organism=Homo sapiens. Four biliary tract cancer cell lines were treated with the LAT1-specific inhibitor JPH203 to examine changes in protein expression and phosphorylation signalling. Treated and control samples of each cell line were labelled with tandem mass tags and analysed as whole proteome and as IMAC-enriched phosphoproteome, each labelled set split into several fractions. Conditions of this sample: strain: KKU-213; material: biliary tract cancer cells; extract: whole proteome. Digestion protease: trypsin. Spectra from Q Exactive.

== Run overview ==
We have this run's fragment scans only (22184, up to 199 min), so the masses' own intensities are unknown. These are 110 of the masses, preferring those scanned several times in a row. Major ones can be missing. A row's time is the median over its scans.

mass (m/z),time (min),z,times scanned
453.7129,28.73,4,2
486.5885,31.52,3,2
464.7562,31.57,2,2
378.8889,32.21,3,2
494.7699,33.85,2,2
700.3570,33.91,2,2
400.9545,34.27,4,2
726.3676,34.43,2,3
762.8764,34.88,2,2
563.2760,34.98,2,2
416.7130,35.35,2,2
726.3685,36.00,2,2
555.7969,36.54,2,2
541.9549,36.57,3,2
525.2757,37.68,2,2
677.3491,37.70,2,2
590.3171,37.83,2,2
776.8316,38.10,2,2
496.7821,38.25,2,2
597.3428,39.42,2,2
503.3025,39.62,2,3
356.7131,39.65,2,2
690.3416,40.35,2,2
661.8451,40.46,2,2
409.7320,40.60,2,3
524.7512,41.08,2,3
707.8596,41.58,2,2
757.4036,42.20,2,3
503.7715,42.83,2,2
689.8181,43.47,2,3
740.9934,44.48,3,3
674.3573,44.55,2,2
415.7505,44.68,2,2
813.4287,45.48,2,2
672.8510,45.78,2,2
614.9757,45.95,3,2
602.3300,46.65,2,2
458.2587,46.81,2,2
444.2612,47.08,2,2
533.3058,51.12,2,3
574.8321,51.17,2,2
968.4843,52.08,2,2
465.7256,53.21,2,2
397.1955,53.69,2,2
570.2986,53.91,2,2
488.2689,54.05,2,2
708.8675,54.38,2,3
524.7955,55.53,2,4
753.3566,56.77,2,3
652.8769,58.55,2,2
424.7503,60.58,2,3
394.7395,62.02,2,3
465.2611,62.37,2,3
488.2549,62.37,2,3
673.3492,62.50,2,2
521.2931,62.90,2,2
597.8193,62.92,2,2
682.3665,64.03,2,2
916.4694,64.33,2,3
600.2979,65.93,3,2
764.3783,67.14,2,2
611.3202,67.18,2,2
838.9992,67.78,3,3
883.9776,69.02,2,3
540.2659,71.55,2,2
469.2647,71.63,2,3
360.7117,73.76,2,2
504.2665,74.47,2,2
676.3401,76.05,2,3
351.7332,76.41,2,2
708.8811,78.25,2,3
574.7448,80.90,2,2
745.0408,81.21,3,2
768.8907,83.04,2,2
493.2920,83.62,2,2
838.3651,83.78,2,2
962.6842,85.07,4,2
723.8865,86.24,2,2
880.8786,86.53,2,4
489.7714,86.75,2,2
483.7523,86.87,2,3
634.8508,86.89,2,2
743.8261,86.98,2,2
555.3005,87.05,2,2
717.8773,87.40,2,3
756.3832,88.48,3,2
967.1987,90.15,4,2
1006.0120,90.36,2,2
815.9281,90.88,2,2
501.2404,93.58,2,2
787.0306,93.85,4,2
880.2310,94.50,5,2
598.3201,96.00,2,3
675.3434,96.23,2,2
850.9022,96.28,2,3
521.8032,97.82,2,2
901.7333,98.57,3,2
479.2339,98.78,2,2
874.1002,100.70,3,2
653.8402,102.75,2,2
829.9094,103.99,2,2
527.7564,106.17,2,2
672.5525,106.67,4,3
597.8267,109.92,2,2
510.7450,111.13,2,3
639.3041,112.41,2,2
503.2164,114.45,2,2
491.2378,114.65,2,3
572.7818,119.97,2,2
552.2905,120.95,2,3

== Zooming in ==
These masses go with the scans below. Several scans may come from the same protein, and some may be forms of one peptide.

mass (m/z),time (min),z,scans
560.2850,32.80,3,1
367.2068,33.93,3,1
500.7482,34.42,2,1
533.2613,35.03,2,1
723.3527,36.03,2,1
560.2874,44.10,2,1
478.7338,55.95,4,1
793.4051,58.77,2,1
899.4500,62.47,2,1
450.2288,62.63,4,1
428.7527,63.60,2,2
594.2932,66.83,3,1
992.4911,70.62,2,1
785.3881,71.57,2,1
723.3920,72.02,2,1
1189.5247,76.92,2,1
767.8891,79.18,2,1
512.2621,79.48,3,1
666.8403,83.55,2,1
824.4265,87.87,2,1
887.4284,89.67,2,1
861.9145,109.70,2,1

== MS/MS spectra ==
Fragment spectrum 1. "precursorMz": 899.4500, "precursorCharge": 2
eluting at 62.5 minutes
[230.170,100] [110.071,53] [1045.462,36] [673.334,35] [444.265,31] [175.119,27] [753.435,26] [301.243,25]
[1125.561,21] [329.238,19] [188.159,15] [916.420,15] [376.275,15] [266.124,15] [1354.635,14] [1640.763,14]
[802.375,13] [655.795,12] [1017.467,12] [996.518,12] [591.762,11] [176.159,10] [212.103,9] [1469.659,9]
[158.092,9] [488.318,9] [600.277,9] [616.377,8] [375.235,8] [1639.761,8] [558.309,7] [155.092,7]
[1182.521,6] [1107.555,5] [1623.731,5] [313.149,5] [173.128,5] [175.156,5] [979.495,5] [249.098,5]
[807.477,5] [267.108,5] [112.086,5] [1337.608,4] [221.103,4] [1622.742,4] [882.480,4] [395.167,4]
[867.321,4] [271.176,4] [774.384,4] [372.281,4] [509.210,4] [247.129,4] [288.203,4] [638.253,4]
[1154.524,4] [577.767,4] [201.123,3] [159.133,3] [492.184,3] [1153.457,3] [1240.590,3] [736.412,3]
Suggested sequence: (tmt)-VDNDENEHQLSLR
Confidence in the match: 0.99
Lower-ranked matches: n/a
Assigned peaks:
[230.170,100](intact tag) [110.071,53](imm H) [1045.462,36](b7) [673.334,35](b4) [444.265,31](b2) [175.119,27](y1) [753.435,26](y6) [301.243,25](a1)
[1125.561,21](y9) [329.238,19](b1) [188.159,15](?) [916.420,15](b6) [376.275,15](?) [266.124,15](int HQ) [1354.635,14](y11) [1640.763,14](?)
[802.375,13](b5) [655.795,12](b9^2) [1017.467,12](a7) [996.518,12](y8) [591.762,11](b8^2) [176.159,10](?) [212.103,9](?) [1469.659,9](y12)
[158.092,9](y1-NH3) [488.318,9](y4) [600.277,9](?) [616.377,8](y5) [375.235,8](y3) [1639.761,8](?) [558.309,7](b3) [155.092,7](?)
[1182.521,6](b8) [1107.555,5](y9-H2O) [1623.731,5](?) [313.149,5](?) [173.128,5](int LS-CO) [175.156,5](?) [979.495,5](y8-NH3) [249.098,5](int EH-H2O)
[807.477,5](?) [267.108,5](int EH) [112.086,5](imm R-NH3) [1337.608,4](y11-NH3) [221.103,4](?) [1622.742,4](?) [882.480,4](y7) [395.167,4](int EHQ)
[867.321,4](?) [271.176,4](y2-NH3) [774.384,4](a5) [372.281,4](?) [509.210,4](int NEHQ) [247.129,4](?) [288.203,4](y2) [638.253,4](?)
[1154.524,4](a8) [577.767,4](?) [201.123,3](int LS) [159.133,3](?) [492.184,3](?) [1153.457,3](?) [1240.590,3](y10) [736.412,3](y6-NH3)

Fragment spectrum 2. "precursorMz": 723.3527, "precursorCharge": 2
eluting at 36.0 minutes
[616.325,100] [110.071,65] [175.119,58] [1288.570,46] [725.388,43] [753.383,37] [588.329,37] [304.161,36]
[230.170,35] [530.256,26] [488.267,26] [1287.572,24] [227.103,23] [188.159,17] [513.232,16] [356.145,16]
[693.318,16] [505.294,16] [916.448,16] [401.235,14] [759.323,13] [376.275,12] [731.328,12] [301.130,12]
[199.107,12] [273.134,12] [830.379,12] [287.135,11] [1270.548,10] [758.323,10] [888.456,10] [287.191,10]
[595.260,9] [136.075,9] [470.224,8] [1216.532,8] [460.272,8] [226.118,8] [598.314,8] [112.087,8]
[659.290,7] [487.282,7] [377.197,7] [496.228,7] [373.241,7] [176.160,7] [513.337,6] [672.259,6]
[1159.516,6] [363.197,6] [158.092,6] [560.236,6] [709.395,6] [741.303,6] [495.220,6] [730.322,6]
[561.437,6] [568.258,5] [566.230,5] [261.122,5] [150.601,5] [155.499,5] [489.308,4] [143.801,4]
Suggested sequence: (tmt)-GGGSQHYPEER
Confidence in the match: 0.99
Lower-ranked matches: n/a
Assigned peaks:
[616.325,100](b5) [110.071,65](imm H) [175.119,58](y1) [1288.570,46](?) [725.388,43](a6) [753.383,37](b6) [588.329,37](a5) [304.161,36](y2)
[230.170,35](intact tag) [530.256,26](y4) [488.267,26](b4) [1287.572,24](?) [227.103,23](int PE) [188.159,17](?) [513.232,16](y4-NH3) [356.145,16](int PEE)
[693.318,16](y5) [505.294,16](?) [916.448,16](b7) [401.235,14](b3) [759.323,13](?) [376.275,12](?) [731.328,12](?) [301.130,12](int HY)
[199.107,12](int PE-CO) [273.134,12](int HY-CO) [830.379,12](y6) [287.135,11](y2-NH3) [1270.548,10](?) [758.323,10](?) [888.456,10](a7) [287.191,10](b1)
[595.260,9](?) [136.075,9](imm Y) [470.224,8](?) [1216.532,8](?) [460.272,8](a4) [226.118,8](?) [598.314,8](b5-H2O) [112.087,8](imm R-NH3)
[659.290,7](?) [487.282,7](?) [377.197,7](b6^2) [496.228,7](?) [373.241,7](a3) [176.160,7](?) [513.337,6](?) [672.259,6](?)
[1159.516,6](y10) [363.197,6](?) [158.092,6](y1-NH3) [560.236,6](?) [709.395,6](?) [741.303,6](?) [495.220,6](?) [730.322,6](?)
[561.437,6](?) [568.258,5](?) [566.230,5](?) [261.122,5](int YP) [150.601,5](?) [155.499,5](?) [489.308,4](?) [143.801,4](?)

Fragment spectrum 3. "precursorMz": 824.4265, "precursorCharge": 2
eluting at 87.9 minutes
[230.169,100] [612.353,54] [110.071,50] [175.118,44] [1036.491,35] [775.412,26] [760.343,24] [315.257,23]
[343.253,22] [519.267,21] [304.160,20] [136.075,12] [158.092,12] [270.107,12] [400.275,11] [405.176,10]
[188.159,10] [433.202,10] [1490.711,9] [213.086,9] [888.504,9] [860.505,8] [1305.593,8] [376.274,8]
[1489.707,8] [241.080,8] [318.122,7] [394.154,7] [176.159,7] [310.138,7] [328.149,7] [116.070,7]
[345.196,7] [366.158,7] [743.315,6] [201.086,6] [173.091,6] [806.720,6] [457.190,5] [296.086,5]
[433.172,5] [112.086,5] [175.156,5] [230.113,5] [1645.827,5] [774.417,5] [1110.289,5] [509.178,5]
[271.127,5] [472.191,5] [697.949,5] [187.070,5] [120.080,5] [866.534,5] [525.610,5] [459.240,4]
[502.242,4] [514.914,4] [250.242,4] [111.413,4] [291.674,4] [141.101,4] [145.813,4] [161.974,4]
Suggested sequence: (tmt)-IGPDYIPTEEER
Confidence in the match: 0.99
Lower-ranked matches: n/a
Assigned peaks:
[230.169,100](intact tag) [612.353,54](b4) [110.071,50](?) [175.118,44](y1) [1036.491,35](y8) [775.412,26](b5) [760.343,24](y6) [315.257,23](a1)
[343.253,22](b1) [519.267,21](?) [304.160,20](y2) [136.075,12](imm Y) [158.092,12](y1-NH3) [270.107,12](int GPD) [400.275,11](b2) [405.176,10](?)
[188.159,10](?) [433.202,10](y3) [1490.711,9](?) [213.086,9](int PD) [888.504,9](b6) [860.505,8](a6) [1305.593,8](y11) [376.274,8](?)
[1489.707,8](?) [241.080,8](?) [318.122,7](?) [394.154,7](?) [176.159,7](?) [310.138,7](int PTE-H2O) [328.149,7](int PTE) [116.070,7](?)
[345.196,7](?) [366.158,7](?) [743.315,6](y6-NH3) [201.086,6](?) [173.091,6](?) [806.720,6](?) [457.190,5](int PTEE) [296.086,5](?)
[433.172,5](int GPDY) [112.086,5](imm R-NH3) [175.156,5](?) [230.113,5](?) [1645.827,5](?) [774.417,5](?) [1110.289,5](?) [509.178,5](?)
[271.127,5](?) [472.191,5](?) [697.949,5](?) [187.070,5](?) [120.080,5](?) [866.534,5](?) [525.610,5](?) [459.240,4](?)
[502.242,4](?) [514.914,4](?) [250.242,4](?) [111.413,4](?) [291.674,4](?) [141.101,4](?) [145.813,4](?) [161.974,4](?)

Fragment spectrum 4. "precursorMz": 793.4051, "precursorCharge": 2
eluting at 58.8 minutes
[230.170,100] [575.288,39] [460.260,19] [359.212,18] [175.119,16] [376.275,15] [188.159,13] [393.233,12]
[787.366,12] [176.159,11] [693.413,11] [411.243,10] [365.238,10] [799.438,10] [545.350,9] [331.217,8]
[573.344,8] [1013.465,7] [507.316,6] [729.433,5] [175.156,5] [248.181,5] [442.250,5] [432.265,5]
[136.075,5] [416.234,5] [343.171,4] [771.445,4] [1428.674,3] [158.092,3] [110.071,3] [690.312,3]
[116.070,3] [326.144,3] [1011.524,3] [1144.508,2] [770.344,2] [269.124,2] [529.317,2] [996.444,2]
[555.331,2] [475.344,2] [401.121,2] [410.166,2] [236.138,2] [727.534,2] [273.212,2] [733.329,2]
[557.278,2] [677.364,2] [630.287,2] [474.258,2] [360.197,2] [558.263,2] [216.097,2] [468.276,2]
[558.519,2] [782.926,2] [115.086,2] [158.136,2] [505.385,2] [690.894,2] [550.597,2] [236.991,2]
Suggested sequence: (tmt)-ETLPEPN(deam)SQGQR
Confidence in the match: 0.99
Lower-ranked matches: n/a
Assigned peaks:
[230.170,100](intact tag) [575.288,39](y5) [460.260,19](b2) [359.212,18](b1) [175.119,16](y1) [376.275,15](?) [188.159,13](?) [393.233,12](?)
[787.366,12](y7) [176.159,11](?) [693.413,11](?) [411.243,10](?) [365.238,10](?) [799.438,10](b5) [545.350,9](a3) [331.217,8](a1)
[573.344,8](b3) [1013.465,7](y9) [507.316,6](?) [729.433,5](?) [175.156,5](?) [248.181,5](?) [442.250,5](b2-H2O) [432.265,5](a2)
[136.075,5](?) [416.234,5](?) [343.171,4](y3-NH3) [771.445,4](a5) [1428.674,3](?) [158.092,3](y1-NH3) [110.071,3](?) [690.312,3](y6)
[116.070,3](?) [326.144,3](?) [1011.524,3](b7) [1144.508,2](?) [770.344,2](y7-NH3) [269.124,2](?) [529.317,2](?) [996.444,2](y9-NH3)
[555.331,2](b3-H2O) [475.344,2](?) [401.121,2](?) [410.166,2](?) [236.138,2](?) [727.534,2](?) [273.212,2](?) [733.329,2](?)
[557.278,2](y5-H2O) [677.364,2](?) [630.287,2](?) [474.258,2](?) [360.197,2](y3) [558.263,2](y5-NH3) [216.097,2](?) [468.276,2](?)
[558.519,2](?) [782.926,2](?) [115.086,2](?) [158.136,2](?) [505.385,2](?) [690.894,2](?) [550.597,2](?) [236.991,2](?)

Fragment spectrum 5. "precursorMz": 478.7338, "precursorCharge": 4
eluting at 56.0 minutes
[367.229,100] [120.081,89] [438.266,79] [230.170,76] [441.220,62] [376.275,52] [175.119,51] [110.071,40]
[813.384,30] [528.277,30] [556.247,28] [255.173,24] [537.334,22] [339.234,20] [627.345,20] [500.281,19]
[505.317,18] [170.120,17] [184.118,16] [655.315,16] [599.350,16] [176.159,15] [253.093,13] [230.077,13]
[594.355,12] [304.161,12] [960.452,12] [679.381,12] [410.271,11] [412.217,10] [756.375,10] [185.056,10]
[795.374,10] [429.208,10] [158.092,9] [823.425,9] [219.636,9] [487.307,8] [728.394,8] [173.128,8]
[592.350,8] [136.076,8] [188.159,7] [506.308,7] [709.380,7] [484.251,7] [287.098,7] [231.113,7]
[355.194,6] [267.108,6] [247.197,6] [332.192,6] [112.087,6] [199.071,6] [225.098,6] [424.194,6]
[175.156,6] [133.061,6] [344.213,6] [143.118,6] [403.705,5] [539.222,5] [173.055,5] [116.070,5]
Suggested sequence: (tmt)-HAVGN(deam)NEFGTVDHER
Confidence in the match: 0.95
Lower-ranked matches: n/a
Assigned peaks:
[367.229,100](b1) [120.081,89](imm F) [438.266,79](b2) [230.170,76](intact tag) [441.220,62](y3) [376.275,52](?) [175.119,51](y1) [110.071,40](imm H)
[813.384,30](y7) [528.277,30](?) [556.247,28](y4) [255.173,24](?) [537.334,22](b3) [339.234,20](a1) [627.345,20](?) [500.281,19](?)
[505.317,18](?) [170.120,17](?) [184.118,16](b1^2) [655.315,16](y5) [599.350,16](?) [176.159,15](?) [253.093,13](int DH) [230.077,13](int N(deam)N)
[594.355,12](b4) [304.161,12](y2) [960.452,12](y8) [679.381,12](?) [410.271,11](a2) [412.217,10](b6^2) [756.375,10](?) [185.056,10](?)
[795.374,10](y7-H2O) [429.208,10](?) [158.092,9](y1-NH3) [823.425,9](b6) [219.636,9](b2^2) [487.307,8](?) [728.394,8](?) [173.128,8](?)
[592.350,8](?) [136.076,8](?) [188.159,7](?) [506.308,7](?) [709.380,7](b5) [484.251,7](?) [287.098,7](int GN(deam)N) [231.113,7](?)
[355.194,6](b5^2) [267.108,6](int HE) [247.197,6](?) [332.192,6](?) [112.087,6](imm R-NH3) [199.071,6](?) [225.098,6](int DH-CO) [424.194,6](y3-NH3)
[175.156,6](?) [133.061,6](?) [344.213,6](?) [143.118,6](?) [403.705,5](b6-NH3^2) [539.222,5](y4-NH3) [173.055,5](int GN(deam)) [116.070,5](?)

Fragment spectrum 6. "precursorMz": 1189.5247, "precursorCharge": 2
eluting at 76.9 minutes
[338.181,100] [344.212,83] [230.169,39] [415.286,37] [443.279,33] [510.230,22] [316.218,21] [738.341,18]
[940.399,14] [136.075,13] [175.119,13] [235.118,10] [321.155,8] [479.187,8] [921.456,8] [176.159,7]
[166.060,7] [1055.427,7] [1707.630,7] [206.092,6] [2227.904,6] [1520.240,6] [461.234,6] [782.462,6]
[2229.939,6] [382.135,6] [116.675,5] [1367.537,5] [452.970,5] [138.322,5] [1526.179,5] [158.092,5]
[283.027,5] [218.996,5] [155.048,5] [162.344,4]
Suggested sequence: (tmt)-NVPHEDIC(cam)EDSDIDGDYR
Confidence in the match: 0.99
Lower-ranked matches: n/a
Assigned peaks:
[338.181,100](y2) [344.212,83](b1) [230.169,39](intact tag) [415.286,37](a2) [443.279,33](b2) [510.230,22](y4) [316.218,21](a1) [738.341,18](y6)
[940.399,14](y8) [136.075,13](imm Y) [175.119,13](y1) [235.118,10](int PH) [321.155,8](y2-NH3) [479.187,8](int PHED) [921.456,8](b6) [176.159,7](?)
[166.060,7](?) [1055.427,7](y9) [1707.630,7](?) [206.092,6](?) [2227.904,6](?) [1520.240,6](?) [461.234,6](?) [782.462,6](?)
[2229.939,6](?) [382.135,6](int HED) [116.675,5](?) [1367.537,5](?) [452.970,5](?) [138.322,5](?) [1526.179,5](?) [158.092,5](y1-NH3)
[283.027,5](?) [218.996,5](?) [155.048,5](?) [162.344,4](?)

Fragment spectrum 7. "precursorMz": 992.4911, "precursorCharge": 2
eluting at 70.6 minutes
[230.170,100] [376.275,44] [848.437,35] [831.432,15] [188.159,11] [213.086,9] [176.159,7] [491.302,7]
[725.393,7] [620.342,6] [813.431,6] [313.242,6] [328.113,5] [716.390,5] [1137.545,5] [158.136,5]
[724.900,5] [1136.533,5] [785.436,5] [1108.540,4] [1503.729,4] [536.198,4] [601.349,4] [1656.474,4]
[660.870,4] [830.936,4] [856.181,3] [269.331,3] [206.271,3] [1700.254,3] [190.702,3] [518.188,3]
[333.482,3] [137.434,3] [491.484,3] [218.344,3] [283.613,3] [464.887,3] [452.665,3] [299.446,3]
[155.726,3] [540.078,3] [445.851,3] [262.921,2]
Suggested sequence: no reliable match

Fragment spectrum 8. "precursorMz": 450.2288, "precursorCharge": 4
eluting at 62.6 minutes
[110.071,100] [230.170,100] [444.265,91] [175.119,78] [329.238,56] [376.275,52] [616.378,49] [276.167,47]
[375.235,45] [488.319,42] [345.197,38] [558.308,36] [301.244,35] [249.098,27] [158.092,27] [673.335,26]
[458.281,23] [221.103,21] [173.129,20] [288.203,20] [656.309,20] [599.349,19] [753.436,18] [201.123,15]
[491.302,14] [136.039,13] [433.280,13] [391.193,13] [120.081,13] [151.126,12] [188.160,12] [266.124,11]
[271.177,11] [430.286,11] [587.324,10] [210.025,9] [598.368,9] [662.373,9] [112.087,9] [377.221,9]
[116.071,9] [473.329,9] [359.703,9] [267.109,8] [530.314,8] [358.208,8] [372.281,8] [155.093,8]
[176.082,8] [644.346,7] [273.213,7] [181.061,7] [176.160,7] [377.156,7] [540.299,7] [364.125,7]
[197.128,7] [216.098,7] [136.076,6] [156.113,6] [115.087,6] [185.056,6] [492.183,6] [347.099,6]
Same neutral mass as scan 1, in a different charge state and at about the same time. Recurring here: that scan's b3, b4, y1, y2, y3, y4, y5 and y6.
Suggested sequence: (tmt)-VDNDENEHQLSLR
Confidence in the match: 0.99
Lower-ranked matches: n/a
Assigned peaks:
[110.071,100](imm H) [230.170,100](intact tag) [444.265,91](b2) [175.119,78](y1) [329.238,56](b1) [376.275,52](?) [616.378,49](y5) [276.167,47](?)
[375.235,45](y3) [488.319,42](y4) [345.197,38](?) [558.308,36](b3) [301.244,35](a1) [249.098,27](int EH-H2O) [158.092,27](y1-NH3) [673.335,26](b4)
[458.281,23](?) [221.103,21](?) [173.129,20](int LS-CO) [288.203,20](y2) [656.309,20](b4-NH3) [599.349,19](y5-NH3) [753.436,18](y6) [201.123,15](int LS)
[491.302,14](?) [136.039,13](?) [433.280,13](?) [391.193,13](?) [120.081,13](?) [151.126,12](?) [188.160,12](?) [266.124,11](int HQ)
[271.177,11](y2-NH3) [430.286,11](?) [587.324,10](?) [210.025,9](?) [598.368,9](y5-H2O) [662.373,9](?) [112.087,9](imm R-NH3) [377.221,9](y6^2)
[116.071,9](?) [473.329,9](?) [359.703,9](?) [267.109,8](int EH) [530.314,8](a3) [358.208,8](y3-NH3) [372.281,8](?) [155.093,8](?)
[176.082,8](?) [644.346,7](?) [273.213,7](?) [181.061,7](?) [176.160,7](?) [377.156,7](?) [540.299,7](b3-H2O) [364.125,7](?)
[197.128,7](?) [216.098,7](?) [136.076,6](?) [156.113,6](?) [115.087,6](?) [185.056,6](?) [492.183,6](?) [347.099,6](?)

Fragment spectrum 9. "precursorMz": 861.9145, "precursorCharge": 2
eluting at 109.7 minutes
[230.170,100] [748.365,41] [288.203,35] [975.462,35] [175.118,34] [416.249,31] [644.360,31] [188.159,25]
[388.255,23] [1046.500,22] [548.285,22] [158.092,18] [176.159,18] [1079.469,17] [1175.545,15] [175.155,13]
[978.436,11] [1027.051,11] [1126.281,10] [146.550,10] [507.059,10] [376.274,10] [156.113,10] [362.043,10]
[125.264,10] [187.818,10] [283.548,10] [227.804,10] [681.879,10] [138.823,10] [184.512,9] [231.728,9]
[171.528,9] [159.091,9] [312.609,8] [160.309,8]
Suggested sequence: (tmt)-WLDESDAEMELR
Confidence in the match: 0.99
Lower-ranked matches: n/a
Assigned peaks:
[230.170,100](intact tag) [748.365,41](y6) [288.203,35](y2) [975.462,35](b6) [175.118,34](y1) [416.249,31](b1) [644.360,31](b3) [188.159,25](?)
[388.255,23](a1) [1046.500,22](b7) [548.285,22](y4) [158.092,18](y1-NH3) [176.159,18](?) [1079.469,17](y9) [1175.545,15](b8) [175.155,13](?)
[978.436,11](?) [1027.051,11](?) [1126.281,10](?) [146.550,10](?) [507.059,10](?) [376.274,10](?) [156.113,10](?) [362.043,10](?)
[125.264,10](?) [187.818,10](?) [283.548,10](?) [227.804,10](?) [681.879,10](?) [138.823,10](?) [184.512,9](?) [231.728,9](?)
[171.528,9](?) [159.091,9](imm W) [312.609,8](?) [160.309,8](?)

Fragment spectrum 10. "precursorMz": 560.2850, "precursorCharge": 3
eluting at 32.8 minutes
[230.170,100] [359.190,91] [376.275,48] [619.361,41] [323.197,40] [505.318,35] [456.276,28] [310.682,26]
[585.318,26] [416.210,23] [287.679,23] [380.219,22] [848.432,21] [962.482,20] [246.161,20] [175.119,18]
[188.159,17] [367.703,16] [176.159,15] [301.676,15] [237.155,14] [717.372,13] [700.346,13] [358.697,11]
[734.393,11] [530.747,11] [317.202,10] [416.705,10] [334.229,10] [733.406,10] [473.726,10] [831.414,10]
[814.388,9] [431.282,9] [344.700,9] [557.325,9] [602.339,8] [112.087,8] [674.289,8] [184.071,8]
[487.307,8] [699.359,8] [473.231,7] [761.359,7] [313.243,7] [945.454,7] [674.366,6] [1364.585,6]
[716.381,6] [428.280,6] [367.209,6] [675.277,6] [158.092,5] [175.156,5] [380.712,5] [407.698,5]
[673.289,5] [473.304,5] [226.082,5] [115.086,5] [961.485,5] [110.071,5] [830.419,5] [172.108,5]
Suggested sequence: (tmt)-SREN(deam)NNN(deam)NEK(tmt)
Confidence in the match: 0.65
Lower-ranked matches: (tmt)-SREN(deam)NN(deam)NNEK(tmt) (prob. 0.30)
The peaks do not settle the modification site.
Assigned peaks (best match):
[230.170,100](intact tag) [359.190,91](b4^2) [376.275,48](y1) [619.361,41](y3) [323.197,40](?) [505.318,35](y2) [456.276,28](b2-NH3) [310.682,26](?)
[585.318,26](b3-NH3) [416.210,23](b5^2) [287.679,23](?) [380.219,22](?) [848.432,21](y5) [962.482,20](y6) [246.161,20](?) [175.119,18](?)
[188.159,17](?) [367.703,16](?) [176.159,15](?) [301.676,15](b3^2) [237.155,14](b2^2) [717.372,13](b4) [700.346,13](b4-NH3) [358.697,11](?)
[734.393,11](y4) [530.747,11](b7^2) [317.202,10](b1) [416.705,10](?) [334.229,10](?) [733.406,10](?) [473.726,10](?) [831.414,10](b5)
[814.388,9](b5-NH3) [431.282,9](?) [344.700,9](?) [557.325,9](?) [602.339,8](b3) [112.087,8](imm R-NH3) [674.289,8](?) [184.071,8](?)
[487.307,8](y2-H2O) [699.359,8](b4-H2O) [473.231,7](b6^2) [761.359,7](?) [313.243,7](?) [945.454,7](b6) [674.366,6](?) [1364.585,6](?)
[716.381,6](y4-H2O) [428.280,6](?) [367.209,6](?) [675.277,6](?) [158.092,5](?) [175.156,5](?) [380.712,5](?) [407.698,5](b5-NH3^2)
[673.289,5](?) [473.304,5](b2) [226.082,5](?) [115.086,5](?) [961.485,5](?) [110.071,5](?) [830.419,5](y5-H2O) [172.108,5](?)

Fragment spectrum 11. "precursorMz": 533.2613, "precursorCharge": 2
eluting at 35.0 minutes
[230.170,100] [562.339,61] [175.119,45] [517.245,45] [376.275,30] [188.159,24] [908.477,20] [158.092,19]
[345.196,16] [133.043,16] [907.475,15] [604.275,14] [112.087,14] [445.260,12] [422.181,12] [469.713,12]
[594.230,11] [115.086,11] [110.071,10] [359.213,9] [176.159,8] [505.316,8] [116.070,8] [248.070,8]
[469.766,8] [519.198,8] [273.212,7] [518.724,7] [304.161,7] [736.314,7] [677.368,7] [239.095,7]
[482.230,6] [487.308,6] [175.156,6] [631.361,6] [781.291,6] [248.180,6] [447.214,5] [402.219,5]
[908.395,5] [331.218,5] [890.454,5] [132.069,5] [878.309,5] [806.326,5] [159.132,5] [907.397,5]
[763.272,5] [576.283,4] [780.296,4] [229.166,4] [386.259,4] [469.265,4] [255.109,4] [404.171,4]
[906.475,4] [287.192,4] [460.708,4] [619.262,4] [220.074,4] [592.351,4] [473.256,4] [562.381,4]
Suggested sequence: unknown

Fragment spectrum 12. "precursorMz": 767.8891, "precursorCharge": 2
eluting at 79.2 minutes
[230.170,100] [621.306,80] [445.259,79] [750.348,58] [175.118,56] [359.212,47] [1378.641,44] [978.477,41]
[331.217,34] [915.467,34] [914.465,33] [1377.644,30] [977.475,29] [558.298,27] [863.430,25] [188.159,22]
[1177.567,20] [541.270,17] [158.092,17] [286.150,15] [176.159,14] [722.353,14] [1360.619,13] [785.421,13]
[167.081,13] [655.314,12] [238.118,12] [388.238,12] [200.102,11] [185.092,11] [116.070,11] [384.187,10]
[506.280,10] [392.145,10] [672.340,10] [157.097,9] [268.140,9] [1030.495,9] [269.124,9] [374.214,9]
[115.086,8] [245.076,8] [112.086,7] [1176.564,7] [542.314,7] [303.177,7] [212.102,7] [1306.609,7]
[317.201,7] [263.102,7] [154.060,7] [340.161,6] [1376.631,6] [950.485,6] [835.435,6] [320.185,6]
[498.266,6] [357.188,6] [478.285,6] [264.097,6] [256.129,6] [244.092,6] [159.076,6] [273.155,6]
Suggested sequence: (tmt)-EFDELNPSAQR
Confidence in the match: 0.99
Lower-ranked matches: n/a
Assigned peaks:
[230.170,100](intact tag) [621.306,80](b3) [445.259,79](?) [750.348,58](b4) [175.118,56](y1) [359.212,47](b1) [1378.641,44](?) [978.477,41](?)
[331.217,34](a1) [915.467,34](y8 M+1) [914.465,33](y8) [1377.644,30](?) [977.475,29](b6) [558.298,27](y5) [863.430,25](b5) [188.159,22](?)
[1177.567,20](?) [541.270,17](y5-NH3) [158.092,17](y1-NH3) [286.150,15](y2-NH3) [176.159,14](?) [722.353,14](a4) [1360.619,13](?) [785.421,13](y7)
[167.081,13](int PS-H2O) [655.314,12](y6-NH3) [238.118,12](int PSA-H2O) [388.238,12](?) [200.102,11](int AQ) [185.092,11](int PS) [116.070,11](?) [384.187,10](int PSAQ)
[506.280,10](b2) [392.145,10](int FDE) [672.340,10](y6) [157.097,9](int PS-CO) [268.140,9](?) [1030.495,9](?) [269.124,9](?) [374.214,9](y3)
[115.086,8](?) [245.076,8](int DE) [112.086,7](imm R-NH3) [1176.564,7](y10) [542.314,7](?) [303.177,7](y2) [212.102,7](int NP) [1306.609,7](?)
[317.201,7](?) [263.102,7](int FD) [154.060,7](?) [340.161,6](?) [1376.631,6](?) [950.485,6](?) [835.435,6](a5) [320.185,6](?)
[498.266,6](?) [357.188,6](y3-NH3) [478.285,6](a2) [264.097,6](?) [256.129,6](int PSA) [244.092,6](?) [159.076,6](int SA) [273.155,6](?)

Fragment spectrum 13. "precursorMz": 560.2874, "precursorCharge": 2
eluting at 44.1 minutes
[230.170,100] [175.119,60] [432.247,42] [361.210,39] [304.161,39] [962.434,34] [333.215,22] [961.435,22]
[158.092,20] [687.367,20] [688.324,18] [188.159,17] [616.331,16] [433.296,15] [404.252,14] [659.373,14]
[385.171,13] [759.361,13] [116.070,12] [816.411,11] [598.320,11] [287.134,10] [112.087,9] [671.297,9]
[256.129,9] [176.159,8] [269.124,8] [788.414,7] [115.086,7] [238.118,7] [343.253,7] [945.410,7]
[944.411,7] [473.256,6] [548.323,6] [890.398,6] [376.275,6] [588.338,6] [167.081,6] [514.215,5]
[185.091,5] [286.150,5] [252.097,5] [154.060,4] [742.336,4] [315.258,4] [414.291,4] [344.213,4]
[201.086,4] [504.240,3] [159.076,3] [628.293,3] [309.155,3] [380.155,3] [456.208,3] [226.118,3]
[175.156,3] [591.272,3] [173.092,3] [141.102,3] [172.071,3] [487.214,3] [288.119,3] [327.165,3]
Suggested sequence: (tmt)-MAPSAEER
Confidence in the match: 0.99
Lower-ranked matches: n/a
Assigned peaks:
[230.170,100](intact tag) [175.119,60](y1) [432.247,42](b2) [361.210,39](b1) [304.161,39](y2) [962.434,34](?) [333.215,22](a1) [961.435,22](?)
[158.092,20](y1-NH3) [687.367,20](b5) [688.324,18](y6) [188.159,17](?) [616.331,16](b4) [433.296,15](?) [404.252,14](a2) [659.373,14](a5)
[385.171,13](int PSAE) [759.361,13](y7) [116.070,12](?) [816.411,11](b6) [598.320,11](b4-H2O) [287.134,10](y2-NH3) [112.087,9](imm R-NH3) [671.297,9](y6-NH3)
[256.129,9](int APS) [176.159,8](?) [269.124,8](?) [788.414,7](a6) [115.086,7](?) [238.118,7](int APS-H2O) [343.253,7](?) [945.410,7](?)
[944.411,7](?) [473.256,6](?) [548.323,6](?) [890.398,6](?) [376.275,6](?) [588.338,6](a4) [167.081,6](int PS-H2O) [514.215,5](int PSAEE)
[185.091,5](int PS) [286.150,5](y2-H2O) [252.097,5](?) [154.060,4](?) [742.336,4](y7-NH3) [315.258,4](?) [414.291,4](?) [344.213,4](?)
[201.086,4](int AE) [504.240,3](y4) [159.076,3](int SA) [628.293,3](?) [309.155,3](?) [380.155,3](?) [456.208,3](?) [226.118,3](?)
[175.156,3](?) [591.272,3](y5) [173.092,3](int AE-CO) [141.102,3](?) [172.071,3](?) [487.214,3](y4-NH3) [288.119,3](int SAE) [327.165,3](int APSA)

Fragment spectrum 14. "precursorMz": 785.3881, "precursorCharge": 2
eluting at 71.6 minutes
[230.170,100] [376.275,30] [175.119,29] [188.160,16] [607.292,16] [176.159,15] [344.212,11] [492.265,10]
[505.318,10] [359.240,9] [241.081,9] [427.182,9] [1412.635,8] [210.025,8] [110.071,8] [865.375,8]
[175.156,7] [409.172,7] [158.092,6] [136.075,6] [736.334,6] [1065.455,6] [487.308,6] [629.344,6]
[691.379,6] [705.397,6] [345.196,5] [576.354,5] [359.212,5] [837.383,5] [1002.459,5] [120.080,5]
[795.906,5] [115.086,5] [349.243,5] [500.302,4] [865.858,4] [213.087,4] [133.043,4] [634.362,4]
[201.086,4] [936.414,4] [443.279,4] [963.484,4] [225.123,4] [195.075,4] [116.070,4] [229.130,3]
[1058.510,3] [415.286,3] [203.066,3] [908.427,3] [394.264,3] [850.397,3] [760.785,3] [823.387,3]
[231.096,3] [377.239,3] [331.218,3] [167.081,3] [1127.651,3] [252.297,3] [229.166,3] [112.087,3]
Suggested sequence: (tmt)-FDDEEAEEK(tmt)
Confidence in the match: 0.99
Lower-ranked matches: n/a
Assigned peaks:
[230.170,100](intact tag) [376.275,30](y1) [175.119,29](?) [188.160,16](?) [607.292,16](b3) [176.159,15](?) [344.212,11](?) [492.265,10](b2)
[505.318,10](y2) [359.240,9](?) [241.081,9](?) [427.182,9](?) [1412.635,8](?) [210.025,8](?) [110.071,8](?) [865.375,8](b5)
[175.156,7](?) [409.172,7](?) [158.092,6](?) [136.075,6](?) [736.334,6](b4) [1065.455,6](b7) [487.308,6](y2-H2O) [629.344,6](?)
[691.379,6](?) [705.397,6](y4) [345.196,5](?) [576.354,5](?) [359.212,5](?) [837.383,5](a5) [1002.459,5](?) [120.080,5](imm F)
[795.906,5](?) [115.086,5](?) [349.243,5](a1) [500.302,4](?) [865.858,4](?) [213.087,4](?) [133.043,4](?) [634.362,4](y3)
[201.086,4](?) [936.414,4](b6) [443.279,4](?) [963.484,4](y6) [225.123,4](?) [195.075,4](?) [116.070,4](?) [229.130,3](?)
[1058.510,3](?) [415.286,3](?) [203.066,3](?) [908.427,3](?) [394.264,3](?) [850.397,3](?) [760.785,3](?) [823.387,3](?)
[231.096,3](?) [377.239,3](b1) [331.218,3](?) [167.081,3](?) [1127.651,3](?) [252.297,3](?) [229.166,3](?) [112.087,3](?)

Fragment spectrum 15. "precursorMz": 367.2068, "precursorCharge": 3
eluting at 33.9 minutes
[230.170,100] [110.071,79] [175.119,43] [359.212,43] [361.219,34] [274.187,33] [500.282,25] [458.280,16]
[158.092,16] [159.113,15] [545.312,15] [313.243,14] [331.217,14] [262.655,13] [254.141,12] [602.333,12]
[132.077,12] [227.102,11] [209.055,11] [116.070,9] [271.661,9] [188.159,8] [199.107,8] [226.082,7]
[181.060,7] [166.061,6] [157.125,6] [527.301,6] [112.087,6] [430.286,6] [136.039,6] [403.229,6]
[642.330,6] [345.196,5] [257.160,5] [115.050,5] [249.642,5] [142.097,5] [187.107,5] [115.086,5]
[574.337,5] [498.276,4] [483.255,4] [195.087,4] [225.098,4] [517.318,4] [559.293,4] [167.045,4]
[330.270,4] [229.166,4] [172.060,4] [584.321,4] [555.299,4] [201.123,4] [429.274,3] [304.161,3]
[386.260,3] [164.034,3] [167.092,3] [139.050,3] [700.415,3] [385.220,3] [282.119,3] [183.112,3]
Suggested sequence: (tmt)-EVSGHSVR
Confidence in the match: 0.99
Lower-ranked matches: n/a
Assigned peaks:
[230.170,100](intact tag) [110.071,79](imm H) [175.119,43](y1) [359.212,43](b1) [361.219,34](y3) [274.187,33](y2) [500.282,25](?) [458.280,16](b2)
[158.092,16](y1-NH3) [159.113,15](int VS-CO) [545.312,15](b3) [313.243,14](?) [331.217,14](a1) [262.655,13](?) [254.141,12](?) [602.333,12](b4)
[132.077,12](?) [227.102,11](?) [209.055,11](?) [116.070,9](?) [271.661,9](?) [188.159,8](?) [199.107,8](?) [226.082,7](?)
[181.060,7](?) [166.061,6](?) [157.125,6](?) [527.301,6](b3-H2O) [112.087,6](imm R-NH3) [430.286,6](a2) [136.039,6](?) [403.229,6](?)
[642.330,6](y6) [345.196,5](?) [257.160,5](y2-NH3) [115.050,5](?) [249.642,5](y4^2) [142.097,5](?) [187.107,5](int VS) [115.086,5](?)
[574.337,5](a4) [498.276,4](y4) [483.255,4](?) [195.087,4](int GH) [225.098,4](int HS) [517.318,4](a3) [559.293,4](?) [167.045,4](?)
[330.270,4](?) [229.166,4](?) [172.060,4](?) [584.321,4](b4-H2O) [555.299,4](y5) [201.123,4](?) [429.274,3](?) [304.161,3](?)
[386.260,3](?) [164.034,3](?) [167.092,3](int GH-CO) [139.050,3](?) [700.415,3](?) [385.220,3](?) [282.119,3](int SGH) [183.112,3](?)

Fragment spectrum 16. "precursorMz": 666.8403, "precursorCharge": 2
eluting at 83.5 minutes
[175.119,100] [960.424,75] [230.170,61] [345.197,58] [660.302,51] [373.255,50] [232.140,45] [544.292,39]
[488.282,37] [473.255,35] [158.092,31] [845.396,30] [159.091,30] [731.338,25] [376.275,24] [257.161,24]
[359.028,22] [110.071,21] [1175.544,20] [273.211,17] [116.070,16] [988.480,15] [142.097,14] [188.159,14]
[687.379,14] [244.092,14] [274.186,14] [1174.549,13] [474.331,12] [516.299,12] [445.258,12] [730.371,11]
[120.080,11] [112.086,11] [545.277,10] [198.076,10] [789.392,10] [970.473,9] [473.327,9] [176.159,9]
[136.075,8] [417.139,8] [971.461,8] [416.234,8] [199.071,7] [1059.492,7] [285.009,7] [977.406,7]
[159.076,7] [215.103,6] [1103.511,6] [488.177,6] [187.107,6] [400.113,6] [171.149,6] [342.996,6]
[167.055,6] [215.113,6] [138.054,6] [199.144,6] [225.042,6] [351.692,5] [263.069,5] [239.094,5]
Suggested sequence: (tmt)-DQAWDDVVR
Confidence in the match: 0.99
Lower-ranked matches: n/a
Assigned peaks:
[175.119,100](y1) [960.424,75](b6) [230.170,61](intact tag) [345.197,58](b1) [660.302,51](?) [373.255,50](y3) [232.140,45](?) [544.292,39](b3)
[488.282,37](y4) [473.255,35](b2) [158.092,31](y1-NH3) [845.396,30](b5) [159.091,30](imm W) [731.338,25](?) [376.275,24](?) [257.161,24](y2-NH3)
[359.028,22](?) [110.071,21](?) [1175.544,20](?) [273.211,17](?) [116.070,16](?) [988.480,15](y8) [142.097,14](?) [188.159,14](?)
[687.379,14](?) [244.092,14](?) [274.186,14](y2) [1174.549,13](?) [474.331,12](?) [516.299,12](a3) [445.258,12](a2) [730.371,11](b4)
[120.080,11](?) [112.086,11](imm R-NH3) [545.277,10](?) [198.076,10](?) [789.392,10](y6) [970.473,9](y8-H2O) [473.327,9](?) [176.159,9](?)
[136.075,8](?) [417.139,8](int WDD) [971.461,8](y8-NH3) [416.234,8](?) [199.071,7](?) [1059.492,7](b7) [285.009,7](?) [977.406,7](?)
[159.076,7](?) [215.103,6](int DV) [1103.511,6](?) [488.177,6](int AWDD) [187.107,6](int DV-CO) [400.113,6](?) [171.149,6](int VV-CO) [342.996,6](?)
[167.055,6](?) [215.113,6](?) [138.054,6](?) [199.144,6](int VV) [225.042,6](?) [351.692,5](?) [263.069,5](?) [239.094,5](?)
Further peaks fit a co-eluting peptide: (tmt)-DAEDAMDAM(ox)DGAVLDGR [z=3] - y2 232.140 | b2 416.234 | b3 545.277 | b4 660.302 | y7 687.379 | b5 731.338 | b7 977.406

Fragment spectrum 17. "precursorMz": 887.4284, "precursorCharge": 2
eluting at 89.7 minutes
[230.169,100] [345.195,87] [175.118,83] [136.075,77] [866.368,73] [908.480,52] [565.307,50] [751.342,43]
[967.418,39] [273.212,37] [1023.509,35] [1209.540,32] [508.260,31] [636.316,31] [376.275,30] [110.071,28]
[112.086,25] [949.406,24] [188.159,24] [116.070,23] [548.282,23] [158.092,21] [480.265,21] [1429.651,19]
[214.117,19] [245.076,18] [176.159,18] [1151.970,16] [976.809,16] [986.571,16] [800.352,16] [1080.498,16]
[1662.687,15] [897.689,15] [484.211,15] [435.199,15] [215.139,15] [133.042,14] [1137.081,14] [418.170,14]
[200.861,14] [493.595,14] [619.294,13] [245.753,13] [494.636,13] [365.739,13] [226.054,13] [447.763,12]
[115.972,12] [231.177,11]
Suggested sequence: (tmt)-DYQDDTLELYNR
Confidence in the match: 0.99
Lower-ranked matches: n/a
Assigned peaks:
[230.169,100](intact tag) [345.195,87](b1) [175.118,83](y1) [136.075,77](imm Y) [866.368,73](b5) [908.480,52](y7) [565.307,50](y4) [751.342,43](b4)
[967.418,39](b6) [273.212,37](?) [1023.509,35](y8) [1209.540,32](b8) [508.260,31](b2) [636.316,31](b3) [376.275,30](?) [110.071,28](?)
[112.086,25](imm R-NH3) [949.406,24](b6-H2O) [188.159,24](?) [116.070,23](?) [548.282,23](y4-NH3) [158.092,21](y1-NH3) [480.265,21](a2) [1429.651,19](y11)
[214.117,19](?) [245.076,18](?) [176.159,18](?) [1151.970,16](?) [976.809,16](?) [986.571,16](?) [800.352,16](?) [1080.498,16](b7)
[1662.687,15](?) [897.689,15](?) [484.211,15](?) [435.199,15](y3-NH3) [215.139,15](int TL) [133.042,14](?) [1137.081,14](?) [418.170,14](?)
[200.861,14](?) [493.595,14](?) [619.294,13](b3-NH3) [245.753,13](?) [494.636,13](?) [365.739,13](?) [226.054,13](?) [447.763,12](?)
[115.972,12](?) [231.177,11](?)

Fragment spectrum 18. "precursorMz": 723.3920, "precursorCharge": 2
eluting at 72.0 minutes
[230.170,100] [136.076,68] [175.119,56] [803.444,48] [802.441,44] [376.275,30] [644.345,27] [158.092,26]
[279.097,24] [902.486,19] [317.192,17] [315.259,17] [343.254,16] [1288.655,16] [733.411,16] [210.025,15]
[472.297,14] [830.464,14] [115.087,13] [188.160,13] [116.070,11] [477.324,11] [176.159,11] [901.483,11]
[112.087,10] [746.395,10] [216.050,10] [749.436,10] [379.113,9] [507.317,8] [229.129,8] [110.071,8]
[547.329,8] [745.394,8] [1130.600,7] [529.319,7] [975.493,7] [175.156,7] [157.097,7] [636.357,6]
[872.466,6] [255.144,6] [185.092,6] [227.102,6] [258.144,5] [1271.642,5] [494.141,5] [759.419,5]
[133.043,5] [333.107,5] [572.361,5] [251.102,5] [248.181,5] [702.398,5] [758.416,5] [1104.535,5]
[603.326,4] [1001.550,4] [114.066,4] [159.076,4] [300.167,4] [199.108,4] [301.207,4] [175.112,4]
Suggested sequence: (tmt)-LEGN(deam)TVGVEAAR
Confidence in the match: 0.99
Lower-ranked matches: n/a
Assigned peaks:
[230.170,100](intact tag) [136.076,68](?) [175.119,56](y1) [803.444,48](?) [802.441,44](y8) [376.275,30](?) [644.345,27](b4) [158.092,26](y1-NH3)
[279.097,24](?) [902.486,19](?) [317.192,17](y3) [315.259,17](a1) [343.254,16](b1) [1288.655,16](?) [733.411,16](?) [210.025,15](?)
[472.297,14](b2) [830.464,14](?) [115.087,13](?) [188.160,13](?) [116.070,11](?) [477.324,11](?) [176.159,11](?) [901.483,11](b7)
[112.087,10](imm R-NH3) [746.395,10](?) [216.050,10](?) [749.436,10](?) [379.113,9](?) [507.317,8](?) [229.129,8](y2-NH3) [110.071,8](?)
[547.329,8](?) [745.394,8](b5) [1130.600,7](?) [529.319,7](b3) [975.493,7](?) [175.156,7](?) [157.097,7](?) [636.357,6](?)
[872.466,6](?) [255.144,6](?) [185.092,6](?) [227.102,6](?) [258.144,5](int TVG) [1271.642,5](?) [494.141,5](?) [759.419,5](?)
[133.043,5](?) [333.107,5](?) [572.361,5](?) [251.102,5](?) [248.181,5](?) [702.398,5](?) [758.416,5](?) [1104.535,5](?)
[603.326,4](?) [1001.550,4](?) [114.066,4](?) [159.076,4](?) [300.167,4](y3-NH3) [199.108,4](?) [301.207,4](?) [175.112,4](?)

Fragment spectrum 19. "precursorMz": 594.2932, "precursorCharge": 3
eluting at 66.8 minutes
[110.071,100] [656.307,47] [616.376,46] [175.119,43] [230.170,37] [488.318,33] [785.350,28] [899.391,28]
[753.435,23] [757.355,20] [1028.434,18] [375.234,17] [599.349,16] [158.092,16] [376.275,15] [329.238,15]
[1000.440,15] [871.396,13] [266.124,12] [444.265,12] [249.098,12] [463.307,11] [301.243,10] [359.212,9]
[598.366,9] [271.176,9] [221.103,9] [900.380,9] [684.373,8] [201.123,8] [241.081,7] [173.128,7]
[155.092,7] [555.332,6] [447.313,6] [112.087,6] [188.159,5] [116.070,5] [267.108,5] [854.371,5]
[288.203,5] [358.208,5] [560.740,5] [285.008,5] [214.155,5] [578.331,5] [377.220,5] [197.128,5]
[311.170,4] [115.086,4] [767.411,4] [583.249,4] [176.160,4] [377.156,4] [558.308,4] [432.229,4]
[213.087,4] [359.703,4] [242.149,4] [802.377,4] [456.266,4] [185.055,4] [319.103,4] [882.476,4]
Suggested sequence: no confident match

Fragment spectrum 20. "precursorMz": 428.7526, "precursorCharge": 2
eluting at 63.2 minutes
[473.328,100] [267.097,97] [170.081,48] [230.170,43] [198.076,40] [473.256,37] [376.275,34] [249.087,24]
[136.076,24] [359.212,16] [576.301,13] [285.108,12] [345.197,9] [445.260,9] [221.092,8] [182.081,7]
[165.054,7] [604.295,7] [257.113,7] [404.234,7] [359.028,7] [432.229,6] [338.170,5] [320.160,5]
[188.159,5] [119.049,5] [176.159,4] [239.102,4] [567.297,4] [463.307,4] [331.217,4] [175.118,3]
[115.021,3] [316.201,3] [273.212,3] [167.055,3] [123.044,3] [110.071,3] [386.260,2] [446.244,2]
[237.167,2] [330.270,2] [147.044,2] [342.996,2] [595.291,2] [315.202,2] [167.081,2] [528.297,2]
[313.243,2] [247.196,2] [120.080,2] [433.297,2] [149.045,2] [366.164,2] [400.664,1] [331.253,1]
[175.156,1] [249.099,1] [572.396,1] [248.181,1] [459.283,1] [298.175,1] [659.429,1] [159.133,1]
Suggested sequence: no peptide assigned

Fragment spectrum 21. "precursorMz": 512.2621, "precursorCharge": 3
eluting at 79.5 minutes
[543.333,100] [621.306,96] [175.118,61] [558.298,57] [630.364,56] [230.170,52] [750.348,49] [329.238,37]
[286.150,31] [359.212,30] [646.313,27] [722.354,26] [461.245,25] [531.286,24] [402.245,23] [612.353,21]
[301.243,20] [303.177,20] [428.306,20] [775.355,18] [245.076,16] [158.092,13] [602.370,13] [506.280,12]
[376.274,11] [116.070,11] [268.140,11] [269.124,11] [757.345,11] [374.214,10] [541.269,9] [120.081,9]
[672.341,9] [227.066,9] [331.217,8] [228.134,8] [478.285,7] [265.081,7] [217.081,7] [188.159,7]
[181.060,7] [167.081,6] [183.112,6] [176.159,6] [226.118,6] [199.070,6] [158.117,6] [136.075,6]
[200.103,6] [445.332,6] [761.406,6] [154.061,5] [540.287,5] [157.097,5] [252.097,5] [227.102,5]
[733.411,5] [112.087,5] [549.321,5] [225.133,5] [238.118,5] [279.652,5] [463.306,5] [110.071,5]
Same neutral mass as scan 12, at another charge and at about the same time. Recurring here: scan 12's b2, b3, b4, y1, y2, y3, y5 and y6.
Suggested sequence: (tmt)-EFDELNPSAQR
Confidence in the match: 0.99
Lower-ranked matches: n/a
Assigned peaks:
[543.333,100](?) [621.306,96](b3) [175.118,61](y1) [558.298,57](y5) [630.364,56](?) [230.170,52](intact tag) [750.348,49](b4) [329.238,37](?)
[286.150,31](y2-NH3) [359.212,30](b1) [646.313,27](?) [722.354,26](a4) [461.245,25](y4) [531.286,24](?) [402.245,23](?) [612.353,21](?)
[301.243,20](?) [303.177,20](y2) [428.306,20](?) [775.355,18](?) [245.076,16](int DE) [158.092,13](y1-NH3) [602.370,13](?) [506.280,12](b2)
[376.274,11](?) [116.070,11](?) [268.140,11](?) [269.124,11](?) [757.345,11](?) [374.214,10](y3) [541.269,9](y5-NH3) [120.081,9](imm F)
[672.341,9](y6) [227.066,9](int DE-H2O) [331.217,8](a1) [228.134,8](int LN) [478.285,7](a2) [265.081,7](?) [217.081,7](int DE-CO) [188.159,7](?)
[181.060,7](?) [167.081,6](?) [183.112,6](?) [176.159,6](?) [226.118,6](?) [199.070,6](?) [158.117,6](?) [136.075,6](?)
[200.103,6](int AQ) [445.332,6](?) [761.406,6](?) [154.061,5](?) [540.287,5](y5-H2O) [157.097,5](?) [252.097,5](?) [227.102,5](?)
[733.411,5](?) [112.087,5](imm R-NH3) [549.321,5](?) [225.133,5](?) [238.118,5](?) [279.652,5](y5^2) [463.306,5](?) [110.071,5](?)

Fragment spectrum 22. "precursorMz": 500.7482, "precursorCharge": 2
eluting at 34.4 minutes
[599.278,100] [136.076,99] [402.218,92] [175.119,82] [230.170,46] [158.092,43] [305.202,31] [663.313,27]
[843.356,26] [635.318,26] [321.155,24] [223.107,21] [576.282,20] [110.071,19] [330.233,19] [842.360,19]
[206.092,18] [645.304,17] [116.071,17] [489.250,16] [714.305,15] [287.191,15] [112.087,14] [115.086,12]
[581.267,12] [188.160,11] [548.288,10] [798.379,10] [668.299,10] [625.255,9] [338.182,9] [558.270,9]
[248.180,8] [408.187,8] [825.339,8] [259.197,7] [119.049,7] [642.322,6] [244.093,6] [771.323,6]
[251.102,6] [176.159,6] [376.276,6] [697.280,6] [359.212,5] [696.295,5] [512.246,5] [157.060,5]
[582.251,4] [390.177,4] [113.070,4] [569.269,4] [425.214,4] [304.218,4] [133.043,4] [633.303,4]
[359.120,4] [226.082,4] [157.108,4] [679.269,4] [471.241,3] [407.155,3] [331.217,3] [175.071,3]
Suggested sequence: (tmt)-GN(deam)SSSYR
Confidence in the match: 0.99
Lower-ranked matches: n/a
Assigned peaks:
[599.278,100](y5) [136.076,99](imm Y) [402.218,92](b2) [175.119,82](y1) [230.170,46](intact tag) [158.092,43](y1-NH3) [305.202,31](?) [663.313,27](b5)
[843.356,26](?) [635.318,26](a5) [321.155,24](y2-NH3) [223.107,21](int SY-CO) [576.282,20](b4) [110.071,19](?) [330.233,19](?) [842.360,19](?)
[206.092,18](?) [645.304,17](b5-H2O) [116.071,17](?) [489.250,16](b3) [714.305,15](y6) [287.191,15](b1) [112.087,14](imm R-NH3) [115.086,12](?)
[581.267,12](y5-H2O) [188.160,11](?) [548.288,10](a4) [798.379,10](?) [668.299,10](?) [625.255,9](?) [338.182,9](y2) [558.270,9](b4-H2O)
[248.180,8](?) [408.187,8](y3-NH3) [825.339,8](?) [259.197,7](a1) [119.049,7](?) [642.322,6](?) [244.093,6](?) [771.323,6](?)
[251.102,6](int SY) [176.159,6](?) [376.276,6](?) [697.280,6](y6-NH3) [359.212,5](?) [696.295,5](y6-H2O) [512.246,5](y4) [157.060,5](int SS-H2O)
[582.251,4](y5-NH3) [390.177,4](?) [113.070,4](?) [569.269,4](?) [425.214,4](y3) [304.218,4](?) [133.043,4](?) [633.303,4](?)
[359.120,4](?) [226.082,4](?) [157.108,4](y1-H2O) [679.269,4](?) [471.241,3](b3-H2O) [407.155,3](?) [331.217,3](?) [175.071,3](int SS)

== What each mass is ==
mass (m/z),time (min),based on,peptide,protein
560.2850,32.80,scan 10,(tmt)-SREN(deam)NNN(deam)NEK(tmt) (site uncertain),COIL
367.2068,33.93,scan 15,(tmt)-EVSGHSVR,SLTM
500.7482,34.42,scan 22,(tmt)-GN(deam)SSSYR,YLPM1
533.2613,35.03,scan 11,unknown,-
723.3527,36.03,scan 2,(tmt)-GGGSQHYPEER,SLTM
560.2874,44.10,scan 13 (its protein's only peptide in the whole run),(tmt)-MAPSAEER,ACOT9 (rests on one peptide)
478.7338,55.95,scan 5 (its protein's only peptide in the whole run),(tmt)-HAVGN(deam)NEFGTVDHER,PDP1 (rests on one peptide)
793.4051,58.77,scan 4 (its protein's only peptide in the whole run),(tmt)-ETLPEPN(deam)SQGQR,UBL3 (rests on one peptide)
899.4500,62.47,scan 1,(tmt)-VDNDENEHQLSLR,NPM1
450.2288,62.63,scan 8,(tmt)-VDNDENEHQLSLR,NPM1
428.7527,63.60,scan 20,unknown,-
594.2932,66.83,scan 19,unknown,-
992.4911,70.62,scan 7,unknown,-
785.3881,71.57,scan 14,(tmt)-FDDEEAEEK(tmt),NPM1
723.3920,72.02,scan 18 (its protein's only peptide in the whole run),(tmt)-LEGN(deam)TVGVEAAR,RANGAP1 (rests on one peptide)
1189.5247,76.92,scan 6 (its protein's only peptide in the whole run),(tmt)-NVPHEDIC(cam)EDSDIDGDYR,KPNA4 (rests on one peptide)
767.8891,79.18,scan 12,(tmt)-EFDELNPSAQR,ATP2A2
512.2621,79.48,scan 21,(tmt)-EFDELNPSAQR,ATP2A2
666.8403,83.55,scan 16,(tmt)-DQAWDDVVR,MPHOSPH10
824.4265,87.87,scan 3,(tmt)-IGPDYIPTEEER,OCIAD1
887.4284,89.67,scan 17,(tmt)-DYQDDTLELYNR,YLPM1
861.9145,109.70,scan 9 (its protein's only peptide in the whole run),(tmt)-WLDESDAEMELR,HACD3 (rests on one peptide)

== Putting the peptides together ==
- Scans 1, 8 and 14: 2 peptides of Nucleophosmin (NPM1, P06748). These scans cover residues 33-45 and 181-189 of its 294 residues.
- Scans 2 and 15: 2 peptides of SAFB-like transcription modulator (SLTM, Q9NWH9). These scans cover residues 907-914 and 941-951 of its 1034 residues.
- Scans 17 and 22: 2 peptides of YLP motif-containing protein 1 (YLPM1, P49750). These scans cover residues 1015-1021 and 1233-1244 of its 2146 residues.